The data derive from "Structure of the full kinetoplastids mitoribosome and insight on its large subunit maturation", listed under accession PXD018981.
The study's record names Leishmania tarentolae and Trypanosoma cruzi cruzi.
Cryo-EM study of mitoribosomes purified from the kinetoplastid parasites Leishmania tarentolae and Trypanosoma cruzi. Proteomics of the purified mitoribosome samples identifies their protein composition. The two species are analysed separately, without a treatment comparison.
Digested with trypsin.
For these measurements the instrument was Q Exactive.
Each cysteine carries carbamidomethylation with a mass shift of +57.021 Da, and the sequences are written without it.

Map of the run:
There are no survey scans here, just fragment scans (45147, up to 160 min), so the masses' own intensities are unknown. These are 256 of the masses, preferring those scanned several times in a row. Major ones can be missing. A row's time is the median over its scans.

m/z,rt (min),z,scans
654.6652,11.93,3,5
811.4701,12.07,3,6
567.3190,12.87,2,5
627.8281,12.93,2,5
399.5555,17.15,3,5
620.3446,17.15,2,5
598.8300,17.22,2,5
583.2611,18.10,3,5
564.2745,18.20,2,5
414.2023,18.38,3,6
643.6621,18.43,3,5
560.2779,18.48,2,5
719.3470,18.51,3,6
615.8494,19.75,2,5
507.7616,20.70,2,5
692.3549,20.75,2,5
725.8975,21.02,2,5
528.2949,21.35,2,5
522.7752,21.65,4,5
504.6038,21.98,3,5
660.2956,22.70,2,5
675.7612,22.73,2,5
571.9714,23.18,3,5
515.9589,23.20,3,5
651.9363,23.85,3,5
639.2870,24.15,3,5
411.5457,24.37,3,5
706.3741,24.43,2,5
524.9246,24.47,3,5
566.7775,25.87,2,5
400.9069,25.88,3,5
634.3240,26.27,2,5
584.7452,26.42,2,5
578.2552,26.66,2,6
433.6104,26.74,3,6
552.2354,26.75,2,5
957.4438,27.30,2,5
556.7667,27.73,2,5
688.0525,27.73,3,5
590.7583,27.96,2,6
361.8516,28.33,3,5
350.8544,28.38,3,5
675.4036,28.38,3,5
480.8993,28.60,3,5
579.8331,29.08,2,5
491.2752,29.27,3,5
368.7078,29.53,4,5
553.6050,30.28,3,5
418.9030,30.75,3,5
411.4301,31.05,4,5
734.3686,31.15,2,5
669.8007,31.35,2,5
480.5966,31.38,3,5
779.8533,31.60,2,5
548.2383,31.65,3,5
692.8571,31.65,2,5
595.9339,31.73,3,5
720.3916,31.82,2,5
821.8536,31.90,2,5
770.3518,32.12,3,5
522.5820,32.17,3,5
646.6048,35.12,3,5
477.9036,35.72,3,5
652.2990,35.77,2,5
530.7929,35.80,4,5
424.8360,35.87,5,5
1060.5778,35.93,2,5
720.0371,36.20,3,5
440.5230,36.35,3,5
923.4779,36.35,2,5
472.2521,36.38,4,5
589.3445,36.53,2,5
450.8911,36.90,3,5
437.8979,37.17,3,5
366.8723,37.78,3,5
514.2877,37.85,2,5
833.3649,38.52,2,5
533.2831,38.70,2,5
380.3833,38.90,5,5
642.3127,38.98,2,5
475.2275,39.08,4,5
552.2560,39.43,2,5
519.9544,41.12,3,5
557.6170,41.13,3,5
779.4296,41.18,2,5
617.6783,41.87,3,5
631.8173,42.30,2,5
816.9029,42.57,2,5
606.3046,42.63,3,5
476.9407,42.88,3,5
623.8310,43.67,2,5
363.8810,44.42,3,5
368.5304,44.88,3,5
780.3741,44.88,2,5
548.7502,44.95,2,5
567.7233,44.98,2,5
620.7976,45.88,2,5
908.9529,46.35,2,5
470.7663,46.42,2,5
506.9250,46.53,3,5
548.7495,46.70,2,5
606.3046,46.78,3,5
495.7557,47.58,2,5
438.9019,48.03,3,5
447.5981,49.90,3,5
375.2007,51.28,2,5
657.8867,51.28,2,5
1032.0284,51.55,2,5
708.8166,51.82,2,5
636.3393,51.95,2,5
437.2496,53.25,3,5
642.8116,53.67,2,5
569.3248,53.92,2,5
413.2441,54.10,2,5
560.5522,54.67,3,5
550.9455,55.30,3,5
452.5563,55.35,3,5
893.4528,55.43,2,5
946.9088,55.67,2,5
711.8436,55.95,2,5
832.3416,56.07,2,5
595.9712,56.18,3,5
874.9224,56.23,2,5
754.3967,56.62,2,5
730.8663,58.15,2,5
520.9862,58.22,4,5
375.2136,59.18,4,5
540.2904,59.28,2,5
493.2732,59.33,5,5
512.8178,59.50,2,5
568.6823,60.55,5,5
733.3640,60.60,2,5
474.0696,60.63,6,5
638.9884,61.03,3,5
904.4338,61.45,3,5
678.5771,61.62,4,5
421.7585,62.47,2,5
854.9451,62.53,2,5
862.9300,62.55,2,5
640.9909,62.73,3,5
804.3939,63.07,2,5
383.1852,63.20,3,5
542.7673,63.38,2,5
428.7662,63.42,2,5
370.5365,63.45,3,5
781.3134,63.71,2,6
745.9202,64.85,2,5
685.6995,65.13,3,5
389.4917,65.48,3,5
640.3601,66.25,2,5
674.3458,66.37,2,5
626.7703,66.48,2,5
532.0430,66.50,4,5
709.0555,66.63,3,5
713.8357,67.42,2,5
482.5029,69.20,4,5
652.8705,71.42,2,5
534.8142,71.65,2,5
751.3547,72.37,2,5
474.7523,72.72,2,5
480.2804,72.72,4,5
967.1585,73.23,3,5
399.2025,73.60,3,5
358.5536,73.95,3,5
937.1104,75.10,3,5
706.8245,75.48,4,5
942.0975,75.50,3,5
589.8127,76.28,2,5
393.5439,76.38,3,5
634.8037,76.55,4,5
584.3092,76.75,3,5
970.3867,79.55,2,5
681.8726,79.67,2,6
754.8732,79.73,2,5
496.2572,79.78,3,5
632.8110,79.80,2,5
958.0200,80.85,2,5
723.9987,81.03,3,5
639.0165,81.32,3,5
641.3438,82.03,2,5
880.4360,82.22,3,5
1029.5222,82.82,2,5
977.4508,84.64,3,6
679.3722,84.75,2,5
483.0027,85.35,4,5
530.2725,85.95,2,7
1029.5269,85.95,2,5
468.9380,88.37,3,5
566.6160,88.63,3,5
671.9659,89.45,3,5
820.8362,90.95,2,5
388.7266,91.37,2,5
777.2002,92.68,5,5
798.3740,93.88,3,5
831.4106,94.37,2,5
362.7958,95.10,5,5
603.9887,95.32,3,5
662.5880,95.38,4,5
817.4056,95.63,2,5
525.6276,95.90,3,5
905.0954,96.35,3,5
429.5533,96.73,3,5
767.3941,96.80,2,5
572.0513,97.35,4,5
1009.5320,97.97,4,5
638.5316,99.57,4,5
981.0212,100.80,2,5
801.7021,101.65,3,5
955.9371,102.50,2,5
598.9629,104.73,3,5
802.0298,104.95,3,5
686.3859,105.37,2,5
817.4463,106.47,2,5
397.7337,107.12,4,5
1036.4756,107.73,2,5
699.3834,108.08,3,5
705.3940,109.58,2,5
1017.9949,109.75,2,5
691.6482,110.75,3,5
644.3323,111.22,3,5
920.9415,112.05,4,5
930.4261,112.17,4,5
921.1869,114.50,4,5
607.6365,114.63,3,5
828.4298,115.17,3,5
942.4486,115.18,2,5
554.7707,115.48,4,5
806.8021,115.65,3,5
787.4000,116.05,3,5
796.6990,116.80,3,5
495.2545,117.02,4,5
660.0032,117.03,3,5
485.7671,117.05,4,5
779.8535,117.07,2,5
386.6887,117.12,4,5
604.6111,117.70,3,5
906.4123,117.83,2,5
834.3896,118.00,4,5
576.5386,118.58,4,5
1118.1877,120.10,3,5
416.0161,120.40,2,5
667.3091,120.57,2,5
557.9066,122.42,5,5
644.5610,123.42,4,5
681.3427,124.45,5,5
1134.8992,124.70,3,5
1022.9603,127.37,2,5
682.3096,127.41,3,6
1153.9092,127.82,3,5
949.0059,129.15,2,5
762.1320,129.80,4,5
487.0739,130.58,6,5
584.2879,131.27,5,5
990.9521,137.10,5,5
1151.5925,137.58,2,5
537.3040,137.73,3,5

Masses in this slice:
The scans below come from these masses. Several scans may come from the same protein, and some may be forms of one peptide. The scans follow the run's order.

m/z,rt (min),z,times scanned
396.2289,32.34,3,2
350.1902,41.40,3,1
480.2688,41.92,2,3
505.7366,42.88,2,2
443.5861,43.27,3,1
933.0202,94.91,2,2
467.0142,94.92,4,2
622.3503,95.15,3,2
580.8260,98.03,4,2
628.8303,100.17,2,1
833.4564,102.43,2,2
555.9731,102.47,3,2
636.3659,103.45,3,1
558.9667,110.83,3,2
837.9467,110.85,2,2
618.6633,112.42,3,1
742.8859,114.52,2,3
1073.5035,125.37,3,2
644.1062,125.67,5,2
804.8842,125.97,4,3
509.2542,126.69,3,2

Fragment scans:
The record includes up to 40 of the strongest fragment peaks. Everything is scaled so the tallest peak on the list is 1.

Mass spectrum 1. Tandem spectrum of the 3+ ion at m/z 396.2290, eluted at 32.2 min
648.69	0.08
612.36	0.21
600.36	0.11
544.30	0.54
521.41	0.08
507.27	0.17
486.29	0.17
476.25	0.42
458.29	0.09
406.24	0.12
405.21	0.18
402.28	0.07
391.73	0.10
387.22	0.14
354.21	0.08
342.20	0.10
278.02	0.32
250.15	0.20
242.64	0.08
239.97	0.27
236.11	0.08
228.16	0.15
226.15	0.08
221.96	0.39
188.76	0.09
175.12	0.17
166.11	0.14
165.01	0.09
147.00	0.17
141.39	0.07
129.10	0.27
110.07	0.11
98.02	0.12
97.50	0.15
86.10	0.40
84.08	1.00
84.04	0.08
Suggested sequence: VMRVPKATER
Match probability: 99%
Source protein: Uncharacterized protein (C3747_37g43, A0A2V2X1D8, Trypanosoma cruzi)
Labelled peaks: imm. E-H2O 84.04, imm. K-NH3 84.08, y1 175.12, b3 387.22, b7²⁺ 391.73, y3 405.21, a4 458.29, y4 476.25, b4 486.29, y9²⁺ 544.30

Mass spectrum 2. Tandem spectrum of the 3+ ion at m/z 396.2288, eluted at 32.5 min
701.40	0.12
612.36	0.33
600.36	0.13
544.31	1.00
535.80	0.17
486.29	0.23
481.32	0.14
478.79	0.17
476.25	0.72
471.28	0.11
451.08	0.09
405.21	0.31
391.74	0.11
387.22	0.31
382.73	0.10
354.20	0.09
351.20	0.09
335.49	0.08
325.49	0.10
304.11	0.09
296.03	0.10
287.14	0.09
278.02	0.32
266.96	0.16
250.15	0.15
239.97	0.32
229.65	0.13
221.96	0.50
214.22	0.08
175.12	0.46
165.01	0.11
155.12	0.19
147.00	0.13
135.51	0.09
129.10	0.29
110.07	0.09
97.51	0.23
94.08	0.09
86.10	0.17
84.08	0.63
Same precursor as scan 1 and at about the same time. The peaks in common include that scan's b3, b4, b7²⁺, y1, y3, y4 and y9²⁺.
Suggested sequence: VMRVPKATER
Match probability: 99%
Source protein: Uncharacterized protein (C3747_37g43, A0A2V2X1D8, Trypanosoma cruzi)
Labelled peaks: imm. K-NH3 84.08, y1 175.12, y2-NH3 287.14, y6²⁺ 351.20, b7-H2O²⁺ 382.73, b3 387.22, b7²⁺ 391.74, y3 405.21, y4 476.25, y8²⁺ 478.79, int RVPK 481.32, b4 486.29, y9-NH3²⁺ 535.80, y9²⁺ 544.31, y6 701.40

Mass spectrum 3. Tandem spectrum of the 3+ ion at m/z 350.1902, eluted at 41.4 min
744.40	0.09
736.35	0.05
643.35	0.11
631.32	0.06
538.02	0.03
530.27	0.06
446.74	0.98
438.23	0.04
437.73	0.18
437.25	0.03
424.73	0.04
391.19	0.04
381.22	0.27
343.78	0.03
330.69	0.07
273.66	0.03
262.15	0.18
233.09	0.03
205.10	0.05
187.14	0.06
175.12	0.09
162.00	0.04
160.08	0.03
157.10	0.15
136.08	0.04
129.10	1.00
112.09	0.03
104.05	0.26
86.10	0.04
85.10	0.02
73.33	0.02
Suggested sequence: GVMTIRESR
Match probability: 99%
Source protein: Uncharacterized protein (C3747_37g43, A0A2V2X1D8, Trypanosoma cruzi)
Labelled peaks: imm. L/I 86.10, imm. M 104.05, imm. R-NH3 112.09, a2 129.10, b2 157.10, y1 175.12, int MT-CO 205.10, int MT 233.09, y2 262.15, y5²⁺ 330.69, y6²⁺ 381.22, y3 391.19, y7-NH3²⁺ 438.23, y7²⁺ 446.74, y4-NH3 530.27, y5-NH3 643.35, y6-NH3 744.40

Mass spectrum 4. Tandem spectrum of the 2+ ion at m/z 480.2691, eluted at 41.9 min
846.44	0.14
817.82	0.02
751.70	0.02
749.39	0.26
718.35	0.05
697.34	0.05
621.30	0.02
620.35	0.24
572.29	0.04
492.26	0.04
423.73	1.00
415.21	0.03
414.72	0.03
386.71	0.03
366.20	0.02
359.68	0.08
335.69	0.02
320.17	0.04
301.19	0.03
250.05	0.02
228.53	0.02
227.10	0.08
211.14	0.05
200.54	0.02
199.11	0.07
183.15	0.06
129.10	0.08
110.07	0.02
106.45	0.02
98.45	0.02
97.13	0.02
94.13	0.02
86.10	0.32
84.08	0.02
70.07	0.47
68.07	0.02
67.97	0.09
Suggested sequence: LPEYRPGK
Match probability: 95%
Source protein: Uncharacterized protein (C3747_37g43, A0A2V2X1D8, Trypanosoma cruzi)
Labelled peaks: imm. P 70.07, imm. K-NH3 84.08, imm. L/I 86.10, y1-H2O 129.10, a2 183.15, int PE-CO 199.11, b2 211.14, int PE 227.10, y3 301.19, int YR 320.17, y6-H2O²⁺ 366.20, y7-H2O²⁺ 414.72, y7-NH3²⁺ 415.21, y7²⁺ 423.73, y5 620.35, y6 749.39, y7 846.44

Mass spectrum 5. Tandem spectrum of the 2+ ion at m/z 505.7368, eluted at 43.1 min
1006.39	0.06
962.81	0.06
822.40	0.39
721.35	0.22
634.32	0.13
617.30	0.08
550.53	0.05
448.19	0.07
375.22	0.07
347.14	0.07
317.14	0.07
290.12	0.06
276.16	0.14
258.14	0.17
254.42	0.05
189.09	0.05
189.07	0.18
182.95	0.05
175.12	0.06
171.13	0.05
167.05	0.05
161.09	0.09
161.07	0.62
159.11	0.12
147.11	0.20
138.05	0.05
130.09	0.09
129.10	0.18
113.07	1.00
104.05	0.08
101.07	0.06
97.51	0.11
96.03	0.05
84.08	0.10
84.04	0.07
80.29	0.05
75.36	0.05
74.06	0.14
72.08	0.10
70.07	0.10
Suggested sequence: GMTSQMVEK
Match probability: 99%
Source protein: Uncharacterized protein (C3747_37g43, A0A2V2X1D8, Trypanosoma cruzi)
Labelled peaks: imm. V 72.08, imm. T 74.06, imm. E-H2O 84.04, imm. K-NH3 84.08, imm. Q 101.07, imm. M 104.05, y1-H2O 129.10, y1-NH3 130.09, y1 147.11, a2 161.07, b2 189.07, int TS 189.09, y2-H2O 258.14, y2 276.16, b3 290.12, int TSQ 317.14, int SQM 347.14, y3 375.22, int MTSQ 448.19, y5-NH3 617.30, y5 634.32, y6 721.35, y7 822.40

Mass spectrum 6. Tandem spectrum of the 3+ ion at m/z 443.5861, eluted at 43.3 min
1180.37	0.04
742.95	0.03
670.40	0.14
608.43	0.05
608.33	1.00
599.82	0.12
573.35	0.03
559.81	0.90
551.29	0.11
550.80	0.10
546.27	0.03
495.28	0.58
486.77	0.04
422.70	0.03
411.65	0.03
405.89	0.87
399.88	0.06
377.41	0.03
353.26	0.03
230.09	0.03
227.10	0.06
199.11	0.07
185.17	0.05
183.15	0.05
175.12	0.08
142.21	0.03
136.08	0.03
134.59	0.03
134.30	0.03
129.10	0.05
Suggested sequence: LPEYRPGKNVR
Match probability: 99%
Source protein: Uncharacterized protein (C3747_37g43, A0A2V2X1D8, Trypanosoma cruzi)
Labelled peaks: imm. Y 136.08, y1 175.12, a2 183.15, int PE-CO 199.11, int PE 227.10, y10³⁺ 405.89, y8-NH3²⁺ 486.77, y8²⁺ 495.28, y9-H2O²⁺ 550.80, y9-NH3²⁺ 551.29, y9²⁺ 559.81, y5 573.35, y10-NH3²⁺ 599.82, y10²⁺ 608.33, y6 670.40

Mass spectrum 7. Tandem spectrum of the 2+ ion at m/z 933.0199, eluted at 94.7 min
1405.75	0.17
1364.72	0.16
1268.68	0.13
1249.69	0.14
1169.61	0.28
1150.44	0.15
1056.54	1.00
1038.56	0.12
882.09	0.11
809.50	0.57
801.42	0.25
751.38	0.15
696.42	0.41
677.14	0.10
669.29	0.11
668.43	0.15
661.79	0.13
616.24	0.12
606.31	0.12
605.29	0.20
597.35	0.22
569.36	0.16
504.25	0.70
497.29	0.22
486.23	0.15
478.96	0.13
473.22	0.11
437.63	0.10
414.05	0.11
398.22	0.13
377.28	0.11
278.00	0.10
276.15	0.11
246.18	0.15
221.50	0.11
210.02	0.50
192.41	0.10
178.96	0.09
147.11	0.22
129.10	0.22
Suggested sequence: AKLFHVIPGTPVTPMEK
Match probability: 99%
Source protein: Uncharacterized protein (C3747_37g43, A0A2V2X1D8, Trypanosoma cruzi)
Labelled peaks: y1-H2O 129.10, y1 147.11, y2 276.15, int LFH 398.22, y4-H2O 486.23, int LFHV 497.29, y4 504.25, a5 569.36, b5 597.35, y5 605.29, a6 668.43, b6 696.42, y7 801.42, b7 809.50, y10 1056.54, y11 1169.61, y12 1268.68, y13 1405.75

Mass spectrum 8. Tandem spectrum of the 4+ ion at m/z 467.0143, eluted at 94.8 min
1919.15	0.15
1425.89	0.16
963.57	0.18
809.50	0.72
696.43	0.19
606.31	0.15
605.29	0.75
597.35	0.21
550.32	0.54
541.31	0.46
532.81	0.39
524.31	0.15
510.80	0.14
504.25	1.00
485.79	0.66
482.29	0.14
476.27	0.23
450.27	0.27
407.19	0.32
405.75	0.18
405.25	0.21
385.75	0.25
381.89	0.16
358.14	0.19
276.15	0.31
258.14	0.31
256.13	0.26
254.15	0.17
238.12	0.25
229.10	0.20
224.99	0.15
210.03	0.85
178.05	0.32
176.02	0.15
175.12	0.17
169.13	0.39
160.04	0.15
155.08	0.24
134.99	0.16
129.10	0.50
Same neutral mass as scan 7, in a different charge state and at about the same time. Shared peaks include scan 7's b5, b7, y2, y4 and y5.
Suggested sequence: AKLFHVIPGTPVTPMEK
Match probability: 99%
Source protein: Uncharacterized protein (C3747_37g43, A0A2V2X1D8, Trypanosoma cruzi)
Labelled peaks: y1-H2O 129.10, int PGT-H2O 238.12, int PGT 256.13, y2-H2O 258.14, y2 276.15, int PME 358.14, b7²⁺ 405.25, y3 407.19, b9²⁺ 482.29, y4 504.25, b10-NH3²⁺ 524.31, b10²⁺ 532.81, b5 597.35, y5 605.29, b7 809.50, b9 963.57

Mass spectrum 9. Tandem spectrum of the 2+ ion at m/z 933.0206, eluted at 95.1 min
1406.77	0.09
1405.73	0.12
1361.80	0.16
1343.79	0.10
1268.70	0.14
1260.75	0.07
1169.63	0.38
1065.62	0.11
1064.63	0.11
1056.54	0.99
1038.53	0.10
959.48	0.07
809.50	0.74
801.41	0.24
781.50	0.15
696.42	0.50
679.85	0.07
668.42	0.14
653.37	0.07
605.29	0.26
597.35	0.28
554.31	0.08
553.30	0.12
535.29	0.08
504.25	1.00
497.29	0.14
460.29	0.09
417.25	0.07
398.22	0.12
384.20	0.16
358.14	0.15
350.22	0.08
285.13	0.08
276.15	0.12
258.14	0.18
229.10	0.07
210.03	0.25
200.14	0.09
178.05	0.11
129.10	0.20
The same precursor as scan 7 and at about the same time. The peaks in common include scan 7's y2, y4, y5, y7, y10, y11, y12 and y13.
Suggested sequence: AKLFHVIPGTPVTPMEK
Match probability: 99%
Source protein: Uncharacterized protein (C3747_37g43, A0A2V2X1D8, Trypanosoma cruzi)
Labelled peaks: y1-H2O 129.10, b2 200.14, int PM 229.10, y2-H2O 258.14, y2 276.15, int FH 285.13, int HVI 350.22, int PME 358.14, int FHV 384.20, int LFH 398.22, b4 460.29, int LFHV 497.29, y4 504.25, int PGTPVT 553.30, b5 597.35, y5 605.29, a6 668.42, b6 696.42, y7 801.41, b7 809.50, y9 959.48, y10-H2O 1038.53, y10 1056.54, b10 1064.63, y11 1169.63, b12 1260.75, y12 1268.70, b13-H2O 1343.79, b13 1361.80, y13 1405.73

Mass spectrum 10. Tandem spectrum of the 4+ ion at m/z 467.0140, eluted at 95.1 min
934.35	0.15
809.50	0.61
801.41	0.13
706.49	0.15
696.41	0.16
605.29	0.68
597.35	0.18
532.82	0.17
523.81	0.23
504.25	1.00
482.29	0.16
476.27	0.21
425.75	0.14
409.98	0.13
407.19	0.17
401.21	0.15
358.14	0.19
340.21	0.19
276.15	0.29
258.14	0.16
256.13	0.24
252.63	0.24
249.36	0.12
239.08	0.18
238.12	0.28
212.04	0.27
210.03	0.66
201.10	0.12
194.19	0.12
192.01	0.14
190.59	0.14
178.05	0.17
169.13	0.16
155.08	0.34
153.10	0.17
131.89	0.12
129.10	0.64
The same neutral mass as scan 9, in a different charge state and at about the same time. Shared peaks include scan 9's b5, b6, b7, y2, y4, y5 and y7.
Suggested sequence: AKLFHVIPGTPVTPMEK
Match probability: 99%
Source protein: Uncharacterized protein (C3747_37g43, A0A2V2X1D8, Trypanosoma cruzi)
Labelled peaks: y1-H2O 129.10, int PG 155.08, int PGT-H2O 238.12, y4²⁺ 252.63, int PGT 256.13, y2-H2O 258.14, y2 276.15, int PME 358.14, y7²⁺ 401.21, y3 407.19, b9²⁺ 482.29, y4 504.25, b10-H2O²⁺ 523.81, b10²⁺ 532.82, b5 597.35, y5 605.29, b6 696.41, y7 801.41, b7 809.50

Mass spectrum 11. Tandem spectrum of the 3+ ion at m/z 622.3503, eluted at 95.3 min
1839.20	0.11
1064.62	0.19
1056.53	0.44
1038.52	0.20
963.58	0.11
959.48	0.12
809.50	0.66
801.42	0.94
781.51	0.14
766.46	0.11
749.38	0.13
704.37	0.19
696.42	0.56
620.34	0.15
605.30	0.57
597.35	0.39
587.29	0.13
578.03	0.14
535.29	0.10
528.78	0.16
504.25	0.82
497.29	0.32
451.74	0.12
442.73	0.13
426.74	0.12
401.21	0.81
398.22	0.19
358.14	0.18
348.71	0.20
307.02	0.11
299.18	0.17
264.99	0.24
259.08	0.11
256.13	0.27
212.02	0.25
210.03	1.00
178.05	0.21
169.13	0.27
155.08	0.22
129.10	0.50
The same neutral mass as scan 8, in a different charge state. Shared peaks include that scan's b5, b7, b9, y4 and y5.
Suggested sequence: AKLFHVIPGTPVTPMEK
Match probability: 99%
Source protein: Uncharacterized protein (C3747_37g43, A0A2V2X1D8, Trypanosoma cruzi)
Labelled peaks: y1-H2O 129.10, int PG 155.08, int PGT 256.13, b5²⁺ 299.18, b6²⁺ 348.71, int PME 358.14, int LFH 398.22, y7²⁺ 401.21, y8-H2O²⁺ 442.73, y8²⁺ 451.74, int LFHV 497.29, y4 504.25, y10²⁺ 528.78, y5-H2O 587.29, b5 597.35, y5 605.30, b6 696.42, y6 704.37, y7 801.42, b7 809.50, y9 959.48, b9 963.58, y10-H2O 1038.52, y10 1056.53, b10 1064.62

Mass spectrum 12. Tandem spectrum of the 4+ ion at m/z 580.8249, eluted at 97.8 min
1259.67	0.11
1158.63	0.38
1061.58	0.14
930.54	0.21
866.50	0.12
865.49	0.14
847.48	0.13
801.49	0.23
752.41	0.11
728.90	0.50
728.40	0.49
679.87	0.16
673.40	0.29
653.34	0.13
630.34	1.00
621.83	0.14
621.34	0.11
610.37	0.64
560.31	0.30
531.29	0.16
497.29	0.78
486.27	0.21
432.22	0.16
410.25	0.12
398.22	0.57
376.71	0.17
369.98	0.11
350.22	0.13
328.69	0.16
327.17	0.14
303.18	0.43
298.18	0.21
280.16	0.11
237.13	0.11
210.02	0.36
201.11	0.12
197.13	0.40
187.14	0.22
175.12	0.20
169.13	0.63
Suggested sequence: LFHVIPGTPVTPMEKLKEQR
Match probability: 99%
Source protein: Uncharacterized protein (C3747_37g43, A0A2V2X1D8, Trypanosoma cruzi)
Labelled peaks: int PV-CO 169.13, y1 175.12, int PV 197.13, int HV 237.13, int TPV-H2O 280.16, int TPV 298.18, y2 303.18, y5-NH3²⁺ 328.69, int HVI 350.22, b3 398.22, y3 432.22, b4 497.29, y8²⁺ 531.29, y4 560.31, b5 610.37, y10-H2O²⁺ 621.34, y10-NH3²⁺ 621.83, y10²⁺ 630.34, y5 673.40, y11²⁺ 679.87, y12²⁺ 728.40, y12²⁺ 13C 728.90, y6 801.49, b8-H2O 847.48, b8 865.49, y7 930.54, y8 1061.58, y9 1158.63, y10 1259.67

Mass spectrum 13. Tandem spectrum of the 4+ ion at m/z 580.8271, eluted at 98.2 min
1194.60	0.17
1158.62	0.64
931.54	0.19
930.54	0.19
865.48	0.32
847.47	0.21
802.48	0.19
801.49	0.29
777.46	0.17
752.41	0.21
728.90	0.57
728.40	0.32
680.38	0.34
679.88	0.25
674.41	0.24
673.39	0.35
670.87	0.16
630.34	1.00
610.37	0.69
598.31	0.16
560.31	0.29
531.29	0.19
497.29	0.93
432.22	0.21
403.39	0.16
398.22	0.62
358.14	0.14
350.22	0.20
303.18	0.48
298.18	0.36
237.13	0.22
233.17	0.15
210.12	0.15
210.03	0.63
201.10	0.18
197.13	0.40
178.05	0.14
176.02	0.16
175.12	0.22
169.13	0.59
The same precursor as scan 12 and at about the same time. Recurring here: scan 12's y5, y6, y7, y8²⁺, y9, y10²⁺, y11²⁺ and y12²⁺.
Suggested sequence: LFHVIPGTPVTPMEKLKEQR
Match probability: 99%
Source protein: Uncharacterized protein (C3747_37g43, A0A2V2X1D8, Trypanosoma cruzi)
Labelled peaks: int PV-CO 169.13, y1 175.12, int PV 197.13, a2 233.17, int HV 237.13, int TPV 298.18, y2 303.18, int HVI 350.22, int PME 358.14, b3 398.22, y3 432.22, b4 497.29, y8²⁺ 531.29, y4 560.31, b5 610.37, y10²⁺ 630.34, y11-H2O²⁺ 670.87, y5 673.39, y11²⁺ 679.88, y11²⁺ 13C 680.38, y12²⁺ 728.40, y12²⁺ 13C 728.90, y6 801.49, b8-H2O 847.47, b8 865.48, y7 930.54, y7 13C 931.54, y9 1158.62

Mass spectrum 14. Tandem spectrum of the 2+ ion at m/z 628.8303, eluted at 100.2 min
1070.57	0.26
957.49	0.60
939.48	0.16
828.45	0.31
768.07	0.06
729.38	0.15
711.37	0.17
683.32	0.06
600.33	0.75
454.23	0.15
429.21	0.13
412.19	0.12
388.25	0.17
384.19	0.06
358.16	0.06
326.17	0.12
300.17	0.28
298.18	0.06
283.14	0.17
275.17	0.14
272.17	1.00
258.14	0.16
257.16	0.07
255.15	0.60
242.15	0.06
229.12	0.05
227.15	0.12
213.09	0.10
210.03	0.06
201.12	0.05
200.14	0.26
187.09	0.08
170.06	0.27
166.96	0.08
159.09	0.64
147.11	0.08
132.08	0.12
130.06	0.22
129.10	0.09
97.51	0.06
Suggested sequence: WLEVEPDIQK
Match probability: 99%
Source protein: Uncharacterized protein (C3747_37g43, A0A2V2X1D8, Trypanosoma cruzi)
Labelled peaks: y1-H2O 129.10, y1 147.11, imm. W 159.09, int EV-CO 201.12, int PD 213.09, int EV 229.12, int IQ 242.15, y2-H2O 257.16, y2-NH3 258.14, a2 272.17, y2 275.17, b2 300.17, int VEP 326.17, int EVE 358.16, y3 388.25, b3 429.21, int PDIQ 454.23, y5 600.33, y6-H2O 711.37, y6 729.38, y7 828.45, y8-H2O 939.48, y8 957.49, y9 1070.57

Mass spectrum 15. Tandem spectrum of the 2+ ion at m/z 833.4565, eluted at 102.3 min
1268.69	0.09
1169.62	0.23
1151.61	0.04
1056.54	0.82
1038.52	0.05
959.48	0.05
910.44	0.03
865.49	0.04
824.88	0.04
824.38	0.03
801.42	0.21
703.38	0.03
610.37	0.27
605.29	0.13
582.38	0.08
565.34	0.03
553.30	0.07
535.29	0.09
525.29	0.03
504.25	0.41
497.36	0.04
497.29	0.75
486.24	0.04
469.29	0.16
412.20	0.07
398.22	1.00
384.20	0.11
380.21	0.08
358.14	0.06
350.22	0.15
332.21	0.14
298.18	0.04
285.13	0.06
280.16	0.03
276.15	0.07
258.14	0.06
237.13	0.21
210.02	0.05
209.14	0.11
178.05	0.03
Against scan 7, this peptide measures about 199.13 Da lighter. Recurring here: that scan's y2, y4, y5, y7, y10, y11 and y12. Moved by the same mass: that scan's b5 to 398.22 (b3 here), b6 to 497.29 (b4 here), b7 to 610.37 (b5 here).
Suggested sequence: LFHVIPGTPVTPMEK
Match probability: 99%
Source protein: Uncharacterized protein (C3747_37g43, A0A2V2X1D8, Trypanosoma cruzi)
Labelled peaks: int HV-CO 209.14, int HV 237.13, y2-H2O 258.14, y2 276.15, int TPV-H2O 280.16, int FH 285.13, int TPV 298.18, int HVI 350.22, int PME 358.14, b3-H2O 380.21, int FHV 384.20, b3 398.22, a4 469.29, y4-H2O 486.24, b4 497.29, y4 504.25, int PGTPVT 553.30, a5 582.38, y5 605.29, b5 610.37, y13²⁺ 703.38, y7 801.42, b8 865.49, y9 959.48, y10-H2O 1038.52, y10 1056.54, y11-H2O 1151.61, y11 1169.62, y12 1268.69

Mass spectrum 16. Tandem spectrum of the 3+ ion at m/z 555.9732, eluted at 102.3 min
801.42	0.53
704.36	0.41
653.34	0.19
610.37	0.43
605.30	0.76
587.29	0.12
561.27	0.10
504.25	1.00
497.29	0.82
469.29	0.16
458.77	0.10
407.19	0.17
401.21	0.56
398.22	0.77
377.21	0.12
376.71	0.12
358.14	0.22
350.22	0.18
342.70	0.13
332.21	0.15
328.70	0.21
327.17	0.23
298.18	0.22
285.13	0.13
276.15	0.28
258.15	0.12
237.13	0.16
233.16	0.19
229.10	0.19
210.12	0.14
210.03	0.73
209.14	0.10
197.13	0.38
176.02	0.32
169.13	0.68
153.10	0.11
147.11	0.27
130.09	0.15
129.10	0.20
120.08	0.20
The same neutral mass as scan 15, in a different charge state and at about the same time. Shared peaks include that scan's b3, b4, b5, y2, y4, y5 and y7.
Suggested sequence: LFHVIPGTPVTPMEK
Match probability: 99%
Source protein: Uncharacterized protein (C3747_37g43, A0A2V2X1D8, Trypanosoma cruzi)
Labelled peaks: imm. F 120.08, y1-H2O 129.10, y1-NH3 130.09, y1 147.11, int PV-CO 169.13, int PV 197.13, int HV-CO 209.14, int PM 229.10, a2 233.16, int HV 237.13, y2-H2O 258.15, y2 276.15, int FH 285.13, int TPV 298.18, int HVI 350.22, int PME 358.14, b3 398.22, y7²⁺ 401.21, y3 407.19, a4 469.29, b4 497.29, y4 504.25, y5-H2O 587.29, y5 605.30, b5 610.37, y6 704.36, y7 801.42

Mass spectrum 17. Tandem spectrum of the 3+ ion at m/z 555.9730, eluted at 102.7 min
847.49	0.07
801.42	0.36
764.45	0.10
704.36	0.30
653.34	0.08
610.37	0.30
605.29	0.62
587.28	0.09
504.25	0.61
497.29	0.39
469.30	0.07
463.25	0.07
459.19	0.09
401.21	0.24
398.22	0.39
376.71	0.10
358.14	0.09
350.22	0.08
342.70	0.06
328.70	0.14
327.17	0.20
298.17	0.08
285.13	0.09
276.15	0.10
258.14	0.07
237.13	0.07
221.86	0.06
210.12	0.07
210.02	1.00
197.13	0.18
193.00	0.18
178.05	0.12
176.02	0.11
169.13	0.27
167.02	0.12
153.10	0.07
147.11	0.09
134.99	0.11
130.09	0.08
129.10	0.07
The same precursor as scan 16 and at about the same time. The peaks in common include scan 16's b5, y1, y2, y4, y5, y6, y7 and y7²⁺.
Suggested sequence: LFHVIPGTPVTPMEK
Match probability: 99%
Source protein: Uncharacterized protein (C3747_37g43, A0A2V2X1D8, Trypanosoma cruzi)
Labelled peaks: y1-H2O 129.10, y1-NH3 130.09, y1 147.11, int PV-CO 169.13, int PV 197.13, int HV 237.13, y2-H2O 258.14, y2 276.15, int FH 285.13, int TPV 298.17, int HVI 350.22, int PME 358.14, b3 398.22, y7²⁺ 401.21, int TPME 459.19, b4 497.29, y4 504.25, y5-H2O 587.28, y5 605.29, b5 610.37, y6 704.36, b7 764.45, y7 801.42, b8-H2O 847.49

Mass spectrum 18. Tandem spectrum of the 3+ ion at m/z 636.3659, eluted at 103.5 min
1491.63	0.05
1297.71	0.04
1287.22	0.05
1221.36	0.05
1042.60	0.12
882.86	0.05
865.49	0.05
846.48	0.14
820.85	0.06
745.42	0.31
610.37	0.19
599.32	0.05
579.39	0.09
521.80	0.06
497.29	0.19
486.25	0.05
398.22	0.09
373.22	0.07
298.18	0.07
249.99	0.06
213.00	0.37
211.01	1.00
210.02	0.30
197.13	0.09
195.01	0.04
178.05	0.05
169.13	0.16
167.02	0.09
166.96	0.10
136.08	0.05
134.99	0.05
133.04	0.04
Relative to scan 15, this peptide measures about 241.18 Da heavier. The peaks in common include that scan's b3, b4, b5 and b8. Shifted by that mass: that scan's y4 to 745.42 (y6 here), y5 to 846.48 (y7 here), y7 to 1042.60 (y9 here), y10 to 1297.71 (y12 here).
Suggested sequence: LFHVIPGTPVTPMEKLK
Match probability: 90%
Source protein: Uncharacterized protein (C3747_37g43, A0A2V2X1D8, Trypanosoma cruzi)
Labelled peaks: int TPV 298.18, y6²⁺ 373.22, b3 398.22, b4 497.29, y9²⁺ 521.80, int PMEKL 599.32, b5 610.37, y6 745.42, y7 846.48, b8 865.49, y9 1042.60, y12 1297.71

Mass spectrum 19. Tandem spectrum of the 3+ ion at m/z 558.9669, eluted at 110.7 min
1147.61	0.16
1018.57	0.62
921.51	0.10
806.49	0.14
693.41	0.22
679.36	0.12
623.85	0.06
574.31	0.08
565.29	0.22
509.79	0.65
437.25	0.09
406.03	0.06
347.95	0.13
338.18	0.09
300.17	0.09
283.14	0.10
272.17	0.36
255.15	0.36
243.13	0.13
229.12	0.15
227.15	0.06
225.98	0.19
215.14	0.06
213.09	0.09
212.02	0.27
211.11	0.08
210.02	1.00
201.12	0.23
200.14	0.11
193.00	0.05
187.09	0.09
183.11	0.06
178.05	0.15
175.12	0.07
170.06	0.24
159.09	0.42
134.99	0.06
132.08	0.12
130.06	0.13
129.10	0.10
Compared with scan 14, this peptide measures about 418.23 Da heavier. Recurring here: that scan's b2. Moved by the same mass: scan 14's y2 to 693.41 (y5 here), y3 to 806.49 (y6 here), y5 to 1018.57 (y8 here), y6 to 1147.61 (y9 here).
Suggested sequence: WLEVEPDIQKVYR
Match probability: 99%
Source protein: Uncharacterized protein (C3747_37g43, A0A2V2X1D8, Trypanosoma cruzi)
Labelled peaks: imm. W 159.09, y1 175.12, int EV-CO 201.12, int EV-H2O 211.11, int PD 213.09, int LE-CO 215.14, int EV 229.12, int LE 243.13, a2 272.17, b2 300.17, y2 338.18, y3 437.25, y8²⁺ 509.79, y9²⁺ 574.31, y10²⁺ 623.85, y11-H2O²⁺ 679.36, y5 693.41, y6 806.49, y7 921.51, y8 1018.57, y9 1147.61

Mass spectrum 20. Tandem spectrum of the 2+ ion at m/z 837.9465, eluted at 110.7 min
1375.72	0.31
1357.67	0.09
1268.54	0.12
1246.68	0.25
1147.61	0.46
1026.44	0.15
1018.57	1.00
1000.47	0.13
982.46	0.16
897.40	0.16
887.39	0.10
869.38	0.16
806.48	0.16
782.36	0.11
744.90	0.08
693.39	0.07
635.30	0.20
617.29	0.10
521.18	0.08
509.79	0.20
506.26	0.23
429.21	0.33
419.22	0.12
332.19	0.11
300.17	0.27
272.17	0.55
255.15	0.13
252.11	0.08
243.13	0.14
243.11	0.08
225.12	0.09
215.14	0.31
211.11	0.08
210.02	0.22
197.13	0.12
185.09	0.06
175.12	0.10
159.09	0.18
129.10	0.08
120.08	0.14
The same neutral mass as scan 19, at another charge and at about the same time. The peaks in common include that scan's b2, y1, y6, y8, y8²⁺ and y9.
Suggested sequence: WLEVEPDIQKVYR
Match probability: 99%
Source protein: Uncharacterized protein (C3747_37g43, A0A2V2X1D8, Trypanosoma cruzi)
Labelled peaks: imm. W 159.09, y1 175.12, a2 272.17, b2 300.17, b3 429.21, y8²⁺ 509.79, y12²⁺ 744.90, y6 806.48, y8 1018.57, y9 1147.61, y10 1246.68, y11 1375.72
Likely co-fragmented peptide: EIETYHNLLEGGQEDFESSGAGK (3+), giving b2 243.13, y4 332.19, y5 419.22, y6 506.26, y7 635.30, b7 887.39, y9 897.40, b8 1000.47, y10 1026.44, y13 1268.54

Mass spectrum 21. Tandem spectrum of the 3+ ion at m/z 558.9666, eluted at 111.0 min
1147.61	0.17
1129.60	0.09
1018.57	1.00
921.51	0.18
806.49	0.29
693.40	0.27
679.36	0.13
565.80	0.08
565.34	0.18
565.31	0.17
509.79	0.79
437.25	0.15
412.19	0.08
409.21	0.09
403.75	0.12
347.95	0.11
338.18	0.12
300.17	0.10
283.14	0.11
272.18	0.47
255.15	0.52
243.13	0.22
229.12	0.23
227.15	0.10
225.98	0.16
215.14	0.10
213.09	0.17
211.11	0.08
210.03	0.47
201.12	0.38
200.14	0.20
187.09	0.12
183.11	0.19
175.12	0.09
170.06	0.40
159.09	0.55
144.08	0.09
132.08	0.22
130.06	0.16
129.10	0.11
Same neutral mass as scan 20, at another charge and at about the same time. The peaks in common include that scan's b2, y1, y6, y8, y8²⁺ and y9.
Suggested sequence: WLEVEPDIQKVYR
Match probability: 99%
Source protein: Uncharacterized protein (C3747_37g43, A0A2V2X1D8, Trypanosoma cruzi)
Labelled peaks: imm. W 159.09, y1 175.12, int EV-CO 201.12, int EV-H2O 211.11, int PD 213.09, int LE-CO 215.14, int EV 229.12, int LE 243.13, a2 272.18, b2 300.17, y2 338.18, y6²⁺ 403.75, y3 437.25, y8²⁺ 509.79, y9-H2O²⁺ 565.31, y4 565.34, y9-NH3²⁺ 565.80, y11-H2O²⁺ 679.36, y5 693.40, y6 806.49, y7 921.51, y8 1018.57, y9-H2O 1129.60, y9 1147.61

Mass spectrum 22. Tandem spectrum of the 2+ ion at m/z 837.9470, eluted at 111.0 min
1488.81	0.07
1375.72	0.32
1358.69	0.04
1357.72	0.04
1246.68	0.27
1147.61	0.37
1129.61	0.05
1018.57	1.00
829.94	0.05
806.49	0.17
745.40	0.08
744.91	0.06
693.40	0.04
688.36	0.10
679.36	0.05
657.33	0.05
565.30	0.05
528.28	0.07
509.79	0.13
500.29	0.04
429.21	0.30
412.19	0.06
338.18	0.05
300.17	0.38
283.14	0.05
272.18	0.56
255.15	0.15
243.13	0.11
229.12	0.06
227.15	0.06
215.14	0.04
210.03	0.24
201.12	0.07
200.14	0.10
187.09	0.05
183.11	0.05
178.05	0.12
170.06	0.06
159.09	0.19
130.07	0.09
Same neutral mass as scan 19, at another charge and at about the same time. Shared peaks include scan 19's b2, y2, y5, y6, y8, y8²⁺ and y9.
Suggested sequence: WLEVEPDIQKVYR
Match probability: 99%
Source protein: Uncharacterized protein (C3747_37g43, A0A2V2X1D8, Trypanosoma cruzi)
Labelled peaks: imm. W 159.09, int EV-CO 201.12, int LE-CO 215.14, int EV 229.12, int LE 243.13, a2 272.18, b2 300.17, y2 338.18, b3 429.21, a4 500.29, y8²⁺ 509.79, b4 528.28, b5 657.33, y11-H2O²⁺ 679.36, y11²⁺ 688.36, y5 693.40, y12²⁺ 744.91, y12²⁺ 13C 745.40, y6 806.49, y8 1018.57, y9-H2O 1129.61, y9 1147.61, y10 1246.68, y11-H2O 1357.72, y11-NH3 1358.69, y11 1375.72, y12 1488.81

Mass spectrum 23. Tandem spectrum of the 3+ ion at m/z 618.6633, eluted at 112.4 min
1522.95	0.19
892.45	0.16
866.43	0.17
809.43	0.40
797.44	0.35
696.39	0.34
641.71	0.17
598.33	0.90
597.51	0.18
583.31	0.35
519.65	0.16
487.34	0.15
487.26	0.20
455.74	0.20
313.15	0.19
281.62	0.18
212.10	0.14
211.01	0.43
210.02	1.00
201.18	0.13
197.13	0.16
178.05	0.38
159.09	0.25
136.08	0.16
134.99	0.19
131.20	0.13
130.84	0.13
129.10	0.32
Suggested sequence: NVRLDPNTFTLYATTK
Match probability: 90%
Source protein: Uncharacterized protein (C3747_37g43, A0A2V2X1D8, Trypanosoma cruzi)
Labelled peaks: y1-H2O 129.10, imm. Y 136.08, int PNT 313.15, b8²⁺ 455.74, y5 583.31, b5 598.33, y6 696.39, y7 797.44, b7 809.43, b8-H2O 892.45

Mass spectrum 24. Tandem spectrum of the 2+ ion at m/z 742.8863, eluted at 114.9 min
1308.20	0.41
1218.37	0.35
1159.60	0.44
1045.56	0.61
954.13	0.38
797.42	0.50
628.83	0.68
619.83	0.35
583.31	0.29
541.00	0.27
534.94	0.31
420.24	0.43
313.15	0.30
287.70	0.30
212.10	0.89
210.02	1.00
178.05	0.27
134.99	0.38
Suggested sequence: LDPNTFTLYATTK
Match probability: 90%
Source protein: Uncharacterized protein (C3747_37g43, A0A2V2X1D8, Trypanosoma cruzi)
Labelled peaks: int PNT 313.15, y4 420.24, y5 583.31, y11-H2O²⁺ 619.83, y11²⁺ 628.83, y10 1159.60

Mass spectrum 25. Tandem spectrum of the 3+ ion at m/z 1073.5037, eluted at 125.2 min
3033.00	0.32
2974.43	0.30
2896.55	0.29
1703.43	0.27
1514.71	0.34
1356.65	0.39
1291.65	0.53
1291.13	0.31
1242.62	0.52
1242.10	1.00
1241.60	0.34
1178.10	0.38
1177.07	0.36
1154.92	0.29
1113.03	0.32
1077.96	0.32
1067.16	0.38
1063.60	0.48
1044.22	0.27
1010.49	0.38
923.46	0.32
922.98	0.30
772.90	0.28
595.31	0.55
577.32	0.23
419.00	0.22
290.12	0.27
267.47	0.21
Suggested sequence: GMTSQMVEKNEHYRSEMDLLLEPHWR with an M+2 precursor
Match probability: 50%
Competing matches: GMTSQ(deam)MVEKNEHYRSEMDLLLEPHWR with an M+1 precursor - 40%
Source protein: Uncharacterized protein (C3747_37g43, A0A2V2X1D8, Trypanosoma cruzi)
Labelled peaks (first sequence): b3 290.12, y4 595.31, y14²⁺ 922.98, y8 1063.60, prec-NH3³⁺ 1067.16, y17²⁺ 1113.03, y18²⁺ 1177.07, y19²⁺ 1241.60, y19²⁺ 13C 1242.10, y20²⁺ 1291.13, y10-H2O 1291.65, y21²⁺ 1356.65, y24²⁺ 1514.71

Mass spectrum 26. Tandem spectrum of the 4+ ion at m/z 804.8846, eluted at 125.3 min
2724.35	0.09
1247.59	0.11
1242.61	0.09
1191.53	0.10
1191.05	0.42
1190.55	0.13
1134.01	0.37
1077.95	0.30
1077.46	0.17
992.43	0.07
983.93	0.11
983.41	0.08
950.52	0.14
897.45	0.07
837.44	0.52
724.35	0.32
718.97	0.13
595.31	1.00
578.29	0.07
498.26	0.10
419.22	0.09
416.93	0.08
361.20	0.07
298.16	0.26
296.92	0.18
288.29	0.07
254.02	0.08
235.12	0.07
Suggested sequence: GMTSQMVEKNEHYRSEMDLLLEPHWR
Match probability: 90%
Source protein: Uncharacterized protein (C3747_37g43, A0A2V2X1D8, Trypanosoma cruzi)
Labelled peaks: int PH 235.12, y4²⁺ 298.16, y2 361.20, y6²⁺ 419.22, y3 498.26, y4-NH3 578.29, y4 595.31, y5 724.35, y6 837.44, y7 950.52, b18²⁺ 1077.46, b19²⁺ 1134.01, b20²⁺ 1190.55

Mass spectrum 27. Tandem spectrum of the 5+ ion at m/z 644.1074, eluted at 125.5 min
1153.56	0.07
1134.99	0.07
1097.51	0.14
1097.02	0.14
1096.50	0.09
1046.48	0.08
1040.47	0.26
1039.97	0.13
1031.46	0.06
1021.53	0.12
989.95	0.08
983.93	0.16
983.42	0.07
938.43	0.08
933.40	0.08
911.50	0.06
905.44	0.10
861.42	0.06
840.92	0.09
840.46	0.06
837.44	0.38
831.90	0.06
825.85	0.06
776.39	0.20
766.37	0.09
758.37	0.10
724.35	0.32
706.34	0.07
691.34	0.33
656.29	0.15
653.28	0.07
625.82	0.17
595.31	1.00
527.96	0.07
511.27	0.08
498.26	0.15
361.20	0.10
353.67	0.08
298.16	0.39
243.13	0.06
Same neutral mass as scan 26, at another charge and at about the same time. Recurring here: that scan's y2, y3, y4, y4²⁺, y5 and y6.
Suggested sequence: GMTSQMVEKNEHYRSEMDLLLEPHWR
Match probability: 60%
Source protein: Uncharacterized protein (C3747_37g43, A0A2V2X1D8, Trypanosoma cruzi), if the peptide is right
Labelled peaks: int LE 243.13, y4²⁺ 298.16, y5-H2O²⁺ 353.67, y2 361.20, y3 498.26, y4 595.31, y5-H2O 706.34, y5 724.35, y6 837.44

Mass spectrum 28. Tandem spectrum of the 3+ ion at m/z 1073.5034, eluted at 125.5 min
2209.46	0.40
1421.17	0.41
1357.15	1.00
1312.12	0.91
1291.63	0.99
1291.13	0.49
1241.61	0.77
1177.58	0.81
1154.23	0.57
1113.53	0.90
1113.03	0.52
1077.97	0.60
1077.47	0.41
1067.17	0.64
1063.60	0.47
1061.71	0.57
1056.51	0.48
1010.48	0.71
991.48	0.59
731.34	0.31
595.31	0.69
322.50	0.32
Suggested sequence: GMTSQMVEKN(deam)EHYRSEMDLLLEPHWR with an M+1 precursor
Match probability: 60%
Competing matches: GMTSQMVEKNEHYRSEMDLLLEPHWR with an M+2 precursor - 15%; GMTSQ(deam)MVEKNEHYRSEMDLLLEPHWR with an M+1 precursor - 10%
Source protein: Uncharacterized protein (C3747_37g43, A0A2V2X1D8, Trypanosoma cruzi)
Labelled peaks (first sequence): y4 595.31, y15²⁺ 991.48, y24³⁺ 1010.48, y8 1063.60, prec-H2O³⁺ 1067.17, b18²⁺ 1077.97, y17²⁺ 1113.53, y18²⁺ 1177.58, y20²⁺ 1291.63, y21²⁺ 1357.15, y22²⁺ 1421.17

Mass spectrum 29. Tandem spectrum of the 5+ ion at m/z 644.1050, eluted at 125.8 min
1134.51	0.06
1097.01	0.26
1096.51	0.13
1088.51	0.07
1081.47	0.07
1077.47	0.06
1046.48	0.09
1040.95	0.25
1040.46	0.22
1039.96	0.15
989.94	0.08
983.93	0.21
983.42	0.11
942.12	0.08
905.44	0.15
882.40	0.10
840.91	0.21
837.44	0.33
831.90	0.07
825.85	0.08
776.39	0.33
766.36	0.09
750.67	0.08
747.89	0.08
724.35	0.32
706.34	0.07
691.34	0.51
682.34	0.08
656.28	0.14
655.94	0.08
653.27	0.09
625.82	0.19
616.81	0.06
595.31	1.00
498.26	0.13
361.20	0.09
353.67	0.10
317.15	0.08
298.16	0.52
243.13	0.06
The same neutral mass as scan 26, at another charge. Shared peaks include that scan's y2, y3, y4, y4²⁺, y5 and y6.
Suggested sequence: GMTSQMVEKNEHYRSEMDLLLEPHWR
Match probability: 60%
Source protein: Uncharacterized protein (C3747_37g43, A0A2V2X1D8, Trypanosoma cruzi), if the peptide is right
Labelled peaks: y4²⁺ 298.16, int TSQ 317.15, y5-H2O²⁺ 353.67, y2 361.20, y3 498.26, y4 595.31, y5-H2O 706.34, y5 724.35, y6 837.44

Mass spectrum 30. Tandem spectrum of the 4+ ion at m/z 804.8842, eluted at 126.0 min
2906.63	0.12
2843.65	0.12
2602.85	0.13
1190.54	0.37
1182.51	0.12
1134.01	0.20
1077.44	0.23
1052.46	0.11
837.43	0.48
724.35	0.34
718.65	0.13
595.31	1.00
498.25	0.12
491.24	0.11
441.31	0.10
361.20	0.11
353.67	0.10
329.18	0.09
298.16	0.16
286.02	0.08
The same precursor as scan 26. Recurring here: that scan's b19²⁺, b20²⁺, y2, y3, y4, y4²⁺, y5 and y6.
Suggested sequence: GMTSQMVEKNEHYRSEMDLLLEPHWR
Match probability: 90%
Source protein: Uncharacterized protein (C3747_37g43, A0A2V2X1D8, Trypanosoma cruzi)
Labelled peaks: y4²⁺ 298.16, y5-H2O²⁺ 353.67, y2 361.20, y3 498.25, y4 595.31, b18³⁺ 718.65, y5 724.35, y6 837.43, b18²⁺ 1077.44, b19²⁺ 1134.01, b20²⁺ 1190.54

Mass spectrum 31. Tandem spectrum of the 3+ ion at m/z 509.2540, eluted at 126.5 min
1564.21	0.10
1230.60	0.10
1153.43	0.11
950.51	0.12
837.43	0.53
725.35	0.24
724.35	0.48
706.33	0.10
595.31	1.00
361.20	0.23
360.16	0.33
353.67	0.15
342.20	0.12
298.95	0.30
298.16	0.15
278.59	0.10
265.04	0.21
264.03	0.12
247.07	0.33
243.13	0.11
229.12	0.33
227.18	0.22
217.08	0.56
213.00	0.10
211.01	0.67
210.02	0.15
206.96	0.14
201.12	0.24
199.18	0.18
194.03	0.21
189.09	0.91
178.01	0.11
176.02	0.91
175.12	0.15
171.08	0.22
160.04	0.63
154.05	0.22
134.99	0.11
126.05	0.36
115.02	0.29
Against scan 30, the neutral mass is about 1690.77 Da lighter. The peaks in common include that scan's y2, y4, y4²⁺, y5 and y6.
Suggested sequence: SEMDLLLEPHWR
Match probability: 99%
Source protein: Uncharacterized protein (C3747_37g43, A0A2V2X1D8, Trypanosoma cruzi)
Labelled peaks: y1 175.12, a2 189.09, b2 217.08, y4²⁺ 298.16, int DLL 342.20, y5-H2O²⁺ 353.67, int MDL 360.16, y2 361.20, y4 595.31, y5 724.35, y6 837.43

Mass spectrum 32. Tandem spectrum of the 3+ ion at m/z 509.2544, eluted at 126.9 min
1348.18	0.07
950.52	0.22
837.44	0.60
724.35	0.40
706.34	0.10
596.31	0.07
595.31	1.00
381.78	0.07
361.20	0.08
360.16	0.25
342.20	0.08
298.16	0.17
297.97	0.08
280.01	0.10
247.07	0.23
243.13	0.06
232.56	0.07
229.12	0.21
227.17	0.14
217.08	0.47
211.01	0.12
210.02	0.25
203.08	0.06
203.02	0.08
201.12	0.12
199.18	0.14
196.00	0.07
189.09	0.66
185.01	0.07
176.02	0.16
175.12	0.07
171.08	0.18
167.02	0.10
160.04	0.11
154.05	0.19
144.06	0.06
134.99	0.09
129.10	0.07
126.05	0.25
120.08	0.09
The same precursor as scan 31 and at about the same time. Recurring here: that scan's b2, y1, y2, y4, y4²⁺, y5 and y6.
Suggested sequence: SEMDLLLEPHWR
Match probability: 99%
Source protein: Uncharacterized protein (C3747_37g43, A0A2V2X1D8, Trypanosoma cruzi)
Labelled peaks: y1 175.12, a2 189.09, int LL-CO 199.18, int DL-CO 201.12, b2 217.08, int LL 227.17, int DL 229.12, int LE 243.13, int MD 247.07, y4²⁺ 298.16, int DLL 342.20, int MDL 360.16, y2 361.20, y4 595.31, y5-H2O 706.34, y5 724.35, y6 837.44, y7 950.52

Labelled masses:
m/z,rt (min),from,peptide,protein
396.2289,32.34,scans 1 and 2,VMRVPKATER,Uncharacterized protein (A0A2V2X1D8)
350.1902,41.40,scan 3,GVMTIRESR,Uncharacterized protein (A0A2V2X1D8)
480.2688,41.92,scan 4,LPEYRPGK,Uncharacterized protein (A0A2V2X1D8)
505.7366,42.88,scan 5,GMTSQMVEK,Uncharacterized protein (A0A2V2X1D8)
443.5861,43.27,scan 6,LPEYRPGKNVR,Uncharacterized protein (A0A2V2X1D8)
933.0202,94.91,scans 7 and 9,AKLFHVIPGTPVTPMEK,Uncharacterized protein (A0A2V2X1D8)
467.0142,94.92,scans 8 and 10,AKLFHVIPGTPVTPMEK,Uncharacterized protein (A0A2V2X1D8)
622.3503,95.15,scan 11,AKLFHVIPGTPVTPMEK,Uncharacterized protein (A0A2V2X1D8)
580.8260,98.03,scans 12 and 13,LFHVIPGTPVTPMEKLKEQR,Uncharacterized protein (A0A2V2X1D8)
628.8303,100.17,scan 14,WLEVEPDIQK,Uncharacterized protein (A0A2V2X1D8)
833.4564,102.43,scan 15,LFHVIPGTPVTPMEK,Uncharacterized protein (A0A2V2X1D8)
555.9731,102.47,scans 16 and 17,LFHVIPGTPVTPMEK,Uncharacterized protein (A0A2V2X1D8)
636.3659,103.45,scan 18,LFHVIPGTPVTPMEKLK,Uncharacterized protein (A0A2V2X1D8)
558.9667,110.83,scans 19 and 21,WLEVEPDIQKVYR,Uncharacterized protein (A0A2V2X1D8)
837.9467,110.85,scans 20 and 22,WLEVEPDIQKVYR,Uncharacterized protein (A0A2V2X1D8)
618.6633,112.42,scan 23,NVRLDPNTFTLYATTK,Uncharacterized protein (A0A2V2X1D8)
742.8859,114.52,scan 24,LDPNTFTLYATTK,Uncharacterized protein (A0A2V2X1D8)
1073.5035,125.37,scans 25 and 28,GMTSQMVEKN(deam)EHYRSEMDLLLEPHWR with an M+1 precursor (uncertain),Uncharacterized protein (A0A2V2X1D8)
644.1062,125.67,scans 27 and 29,GMTSQMVEKNEHYRSEMDLLLEPHWR (uncertain),"Uncharacterized protein (A0A2V2X1D8), if the peptide is right"
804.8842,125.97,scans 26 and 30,GMTSQMVEKNEHYRSEMDLLLEPHWR,Uncharacterized protein (A0A2V2X1D8)
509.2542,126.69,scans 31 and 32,SEMDLLLEPHWR,Uncharacterized protein (A0A2V2X1D8)

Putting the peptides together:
- Scans 1, 2, 3, 4, 5, 6, 7, 8, 9, 10, 11, 12, 13, 14, 15, 16, 17, 18, 19, 20, 21, 22, 23, 24, 25, 26, 28, 30, 31 and 32: 15 peptides of Uncharacterized protein (C3747_37g43, A0A2V2X1D8, Trypanosoma cruzi). These scans cover residues 29-50, 61-93, 100-112, 124-149 and 152-161 of its 185 residues. Scans 27 and 29 may belong here too.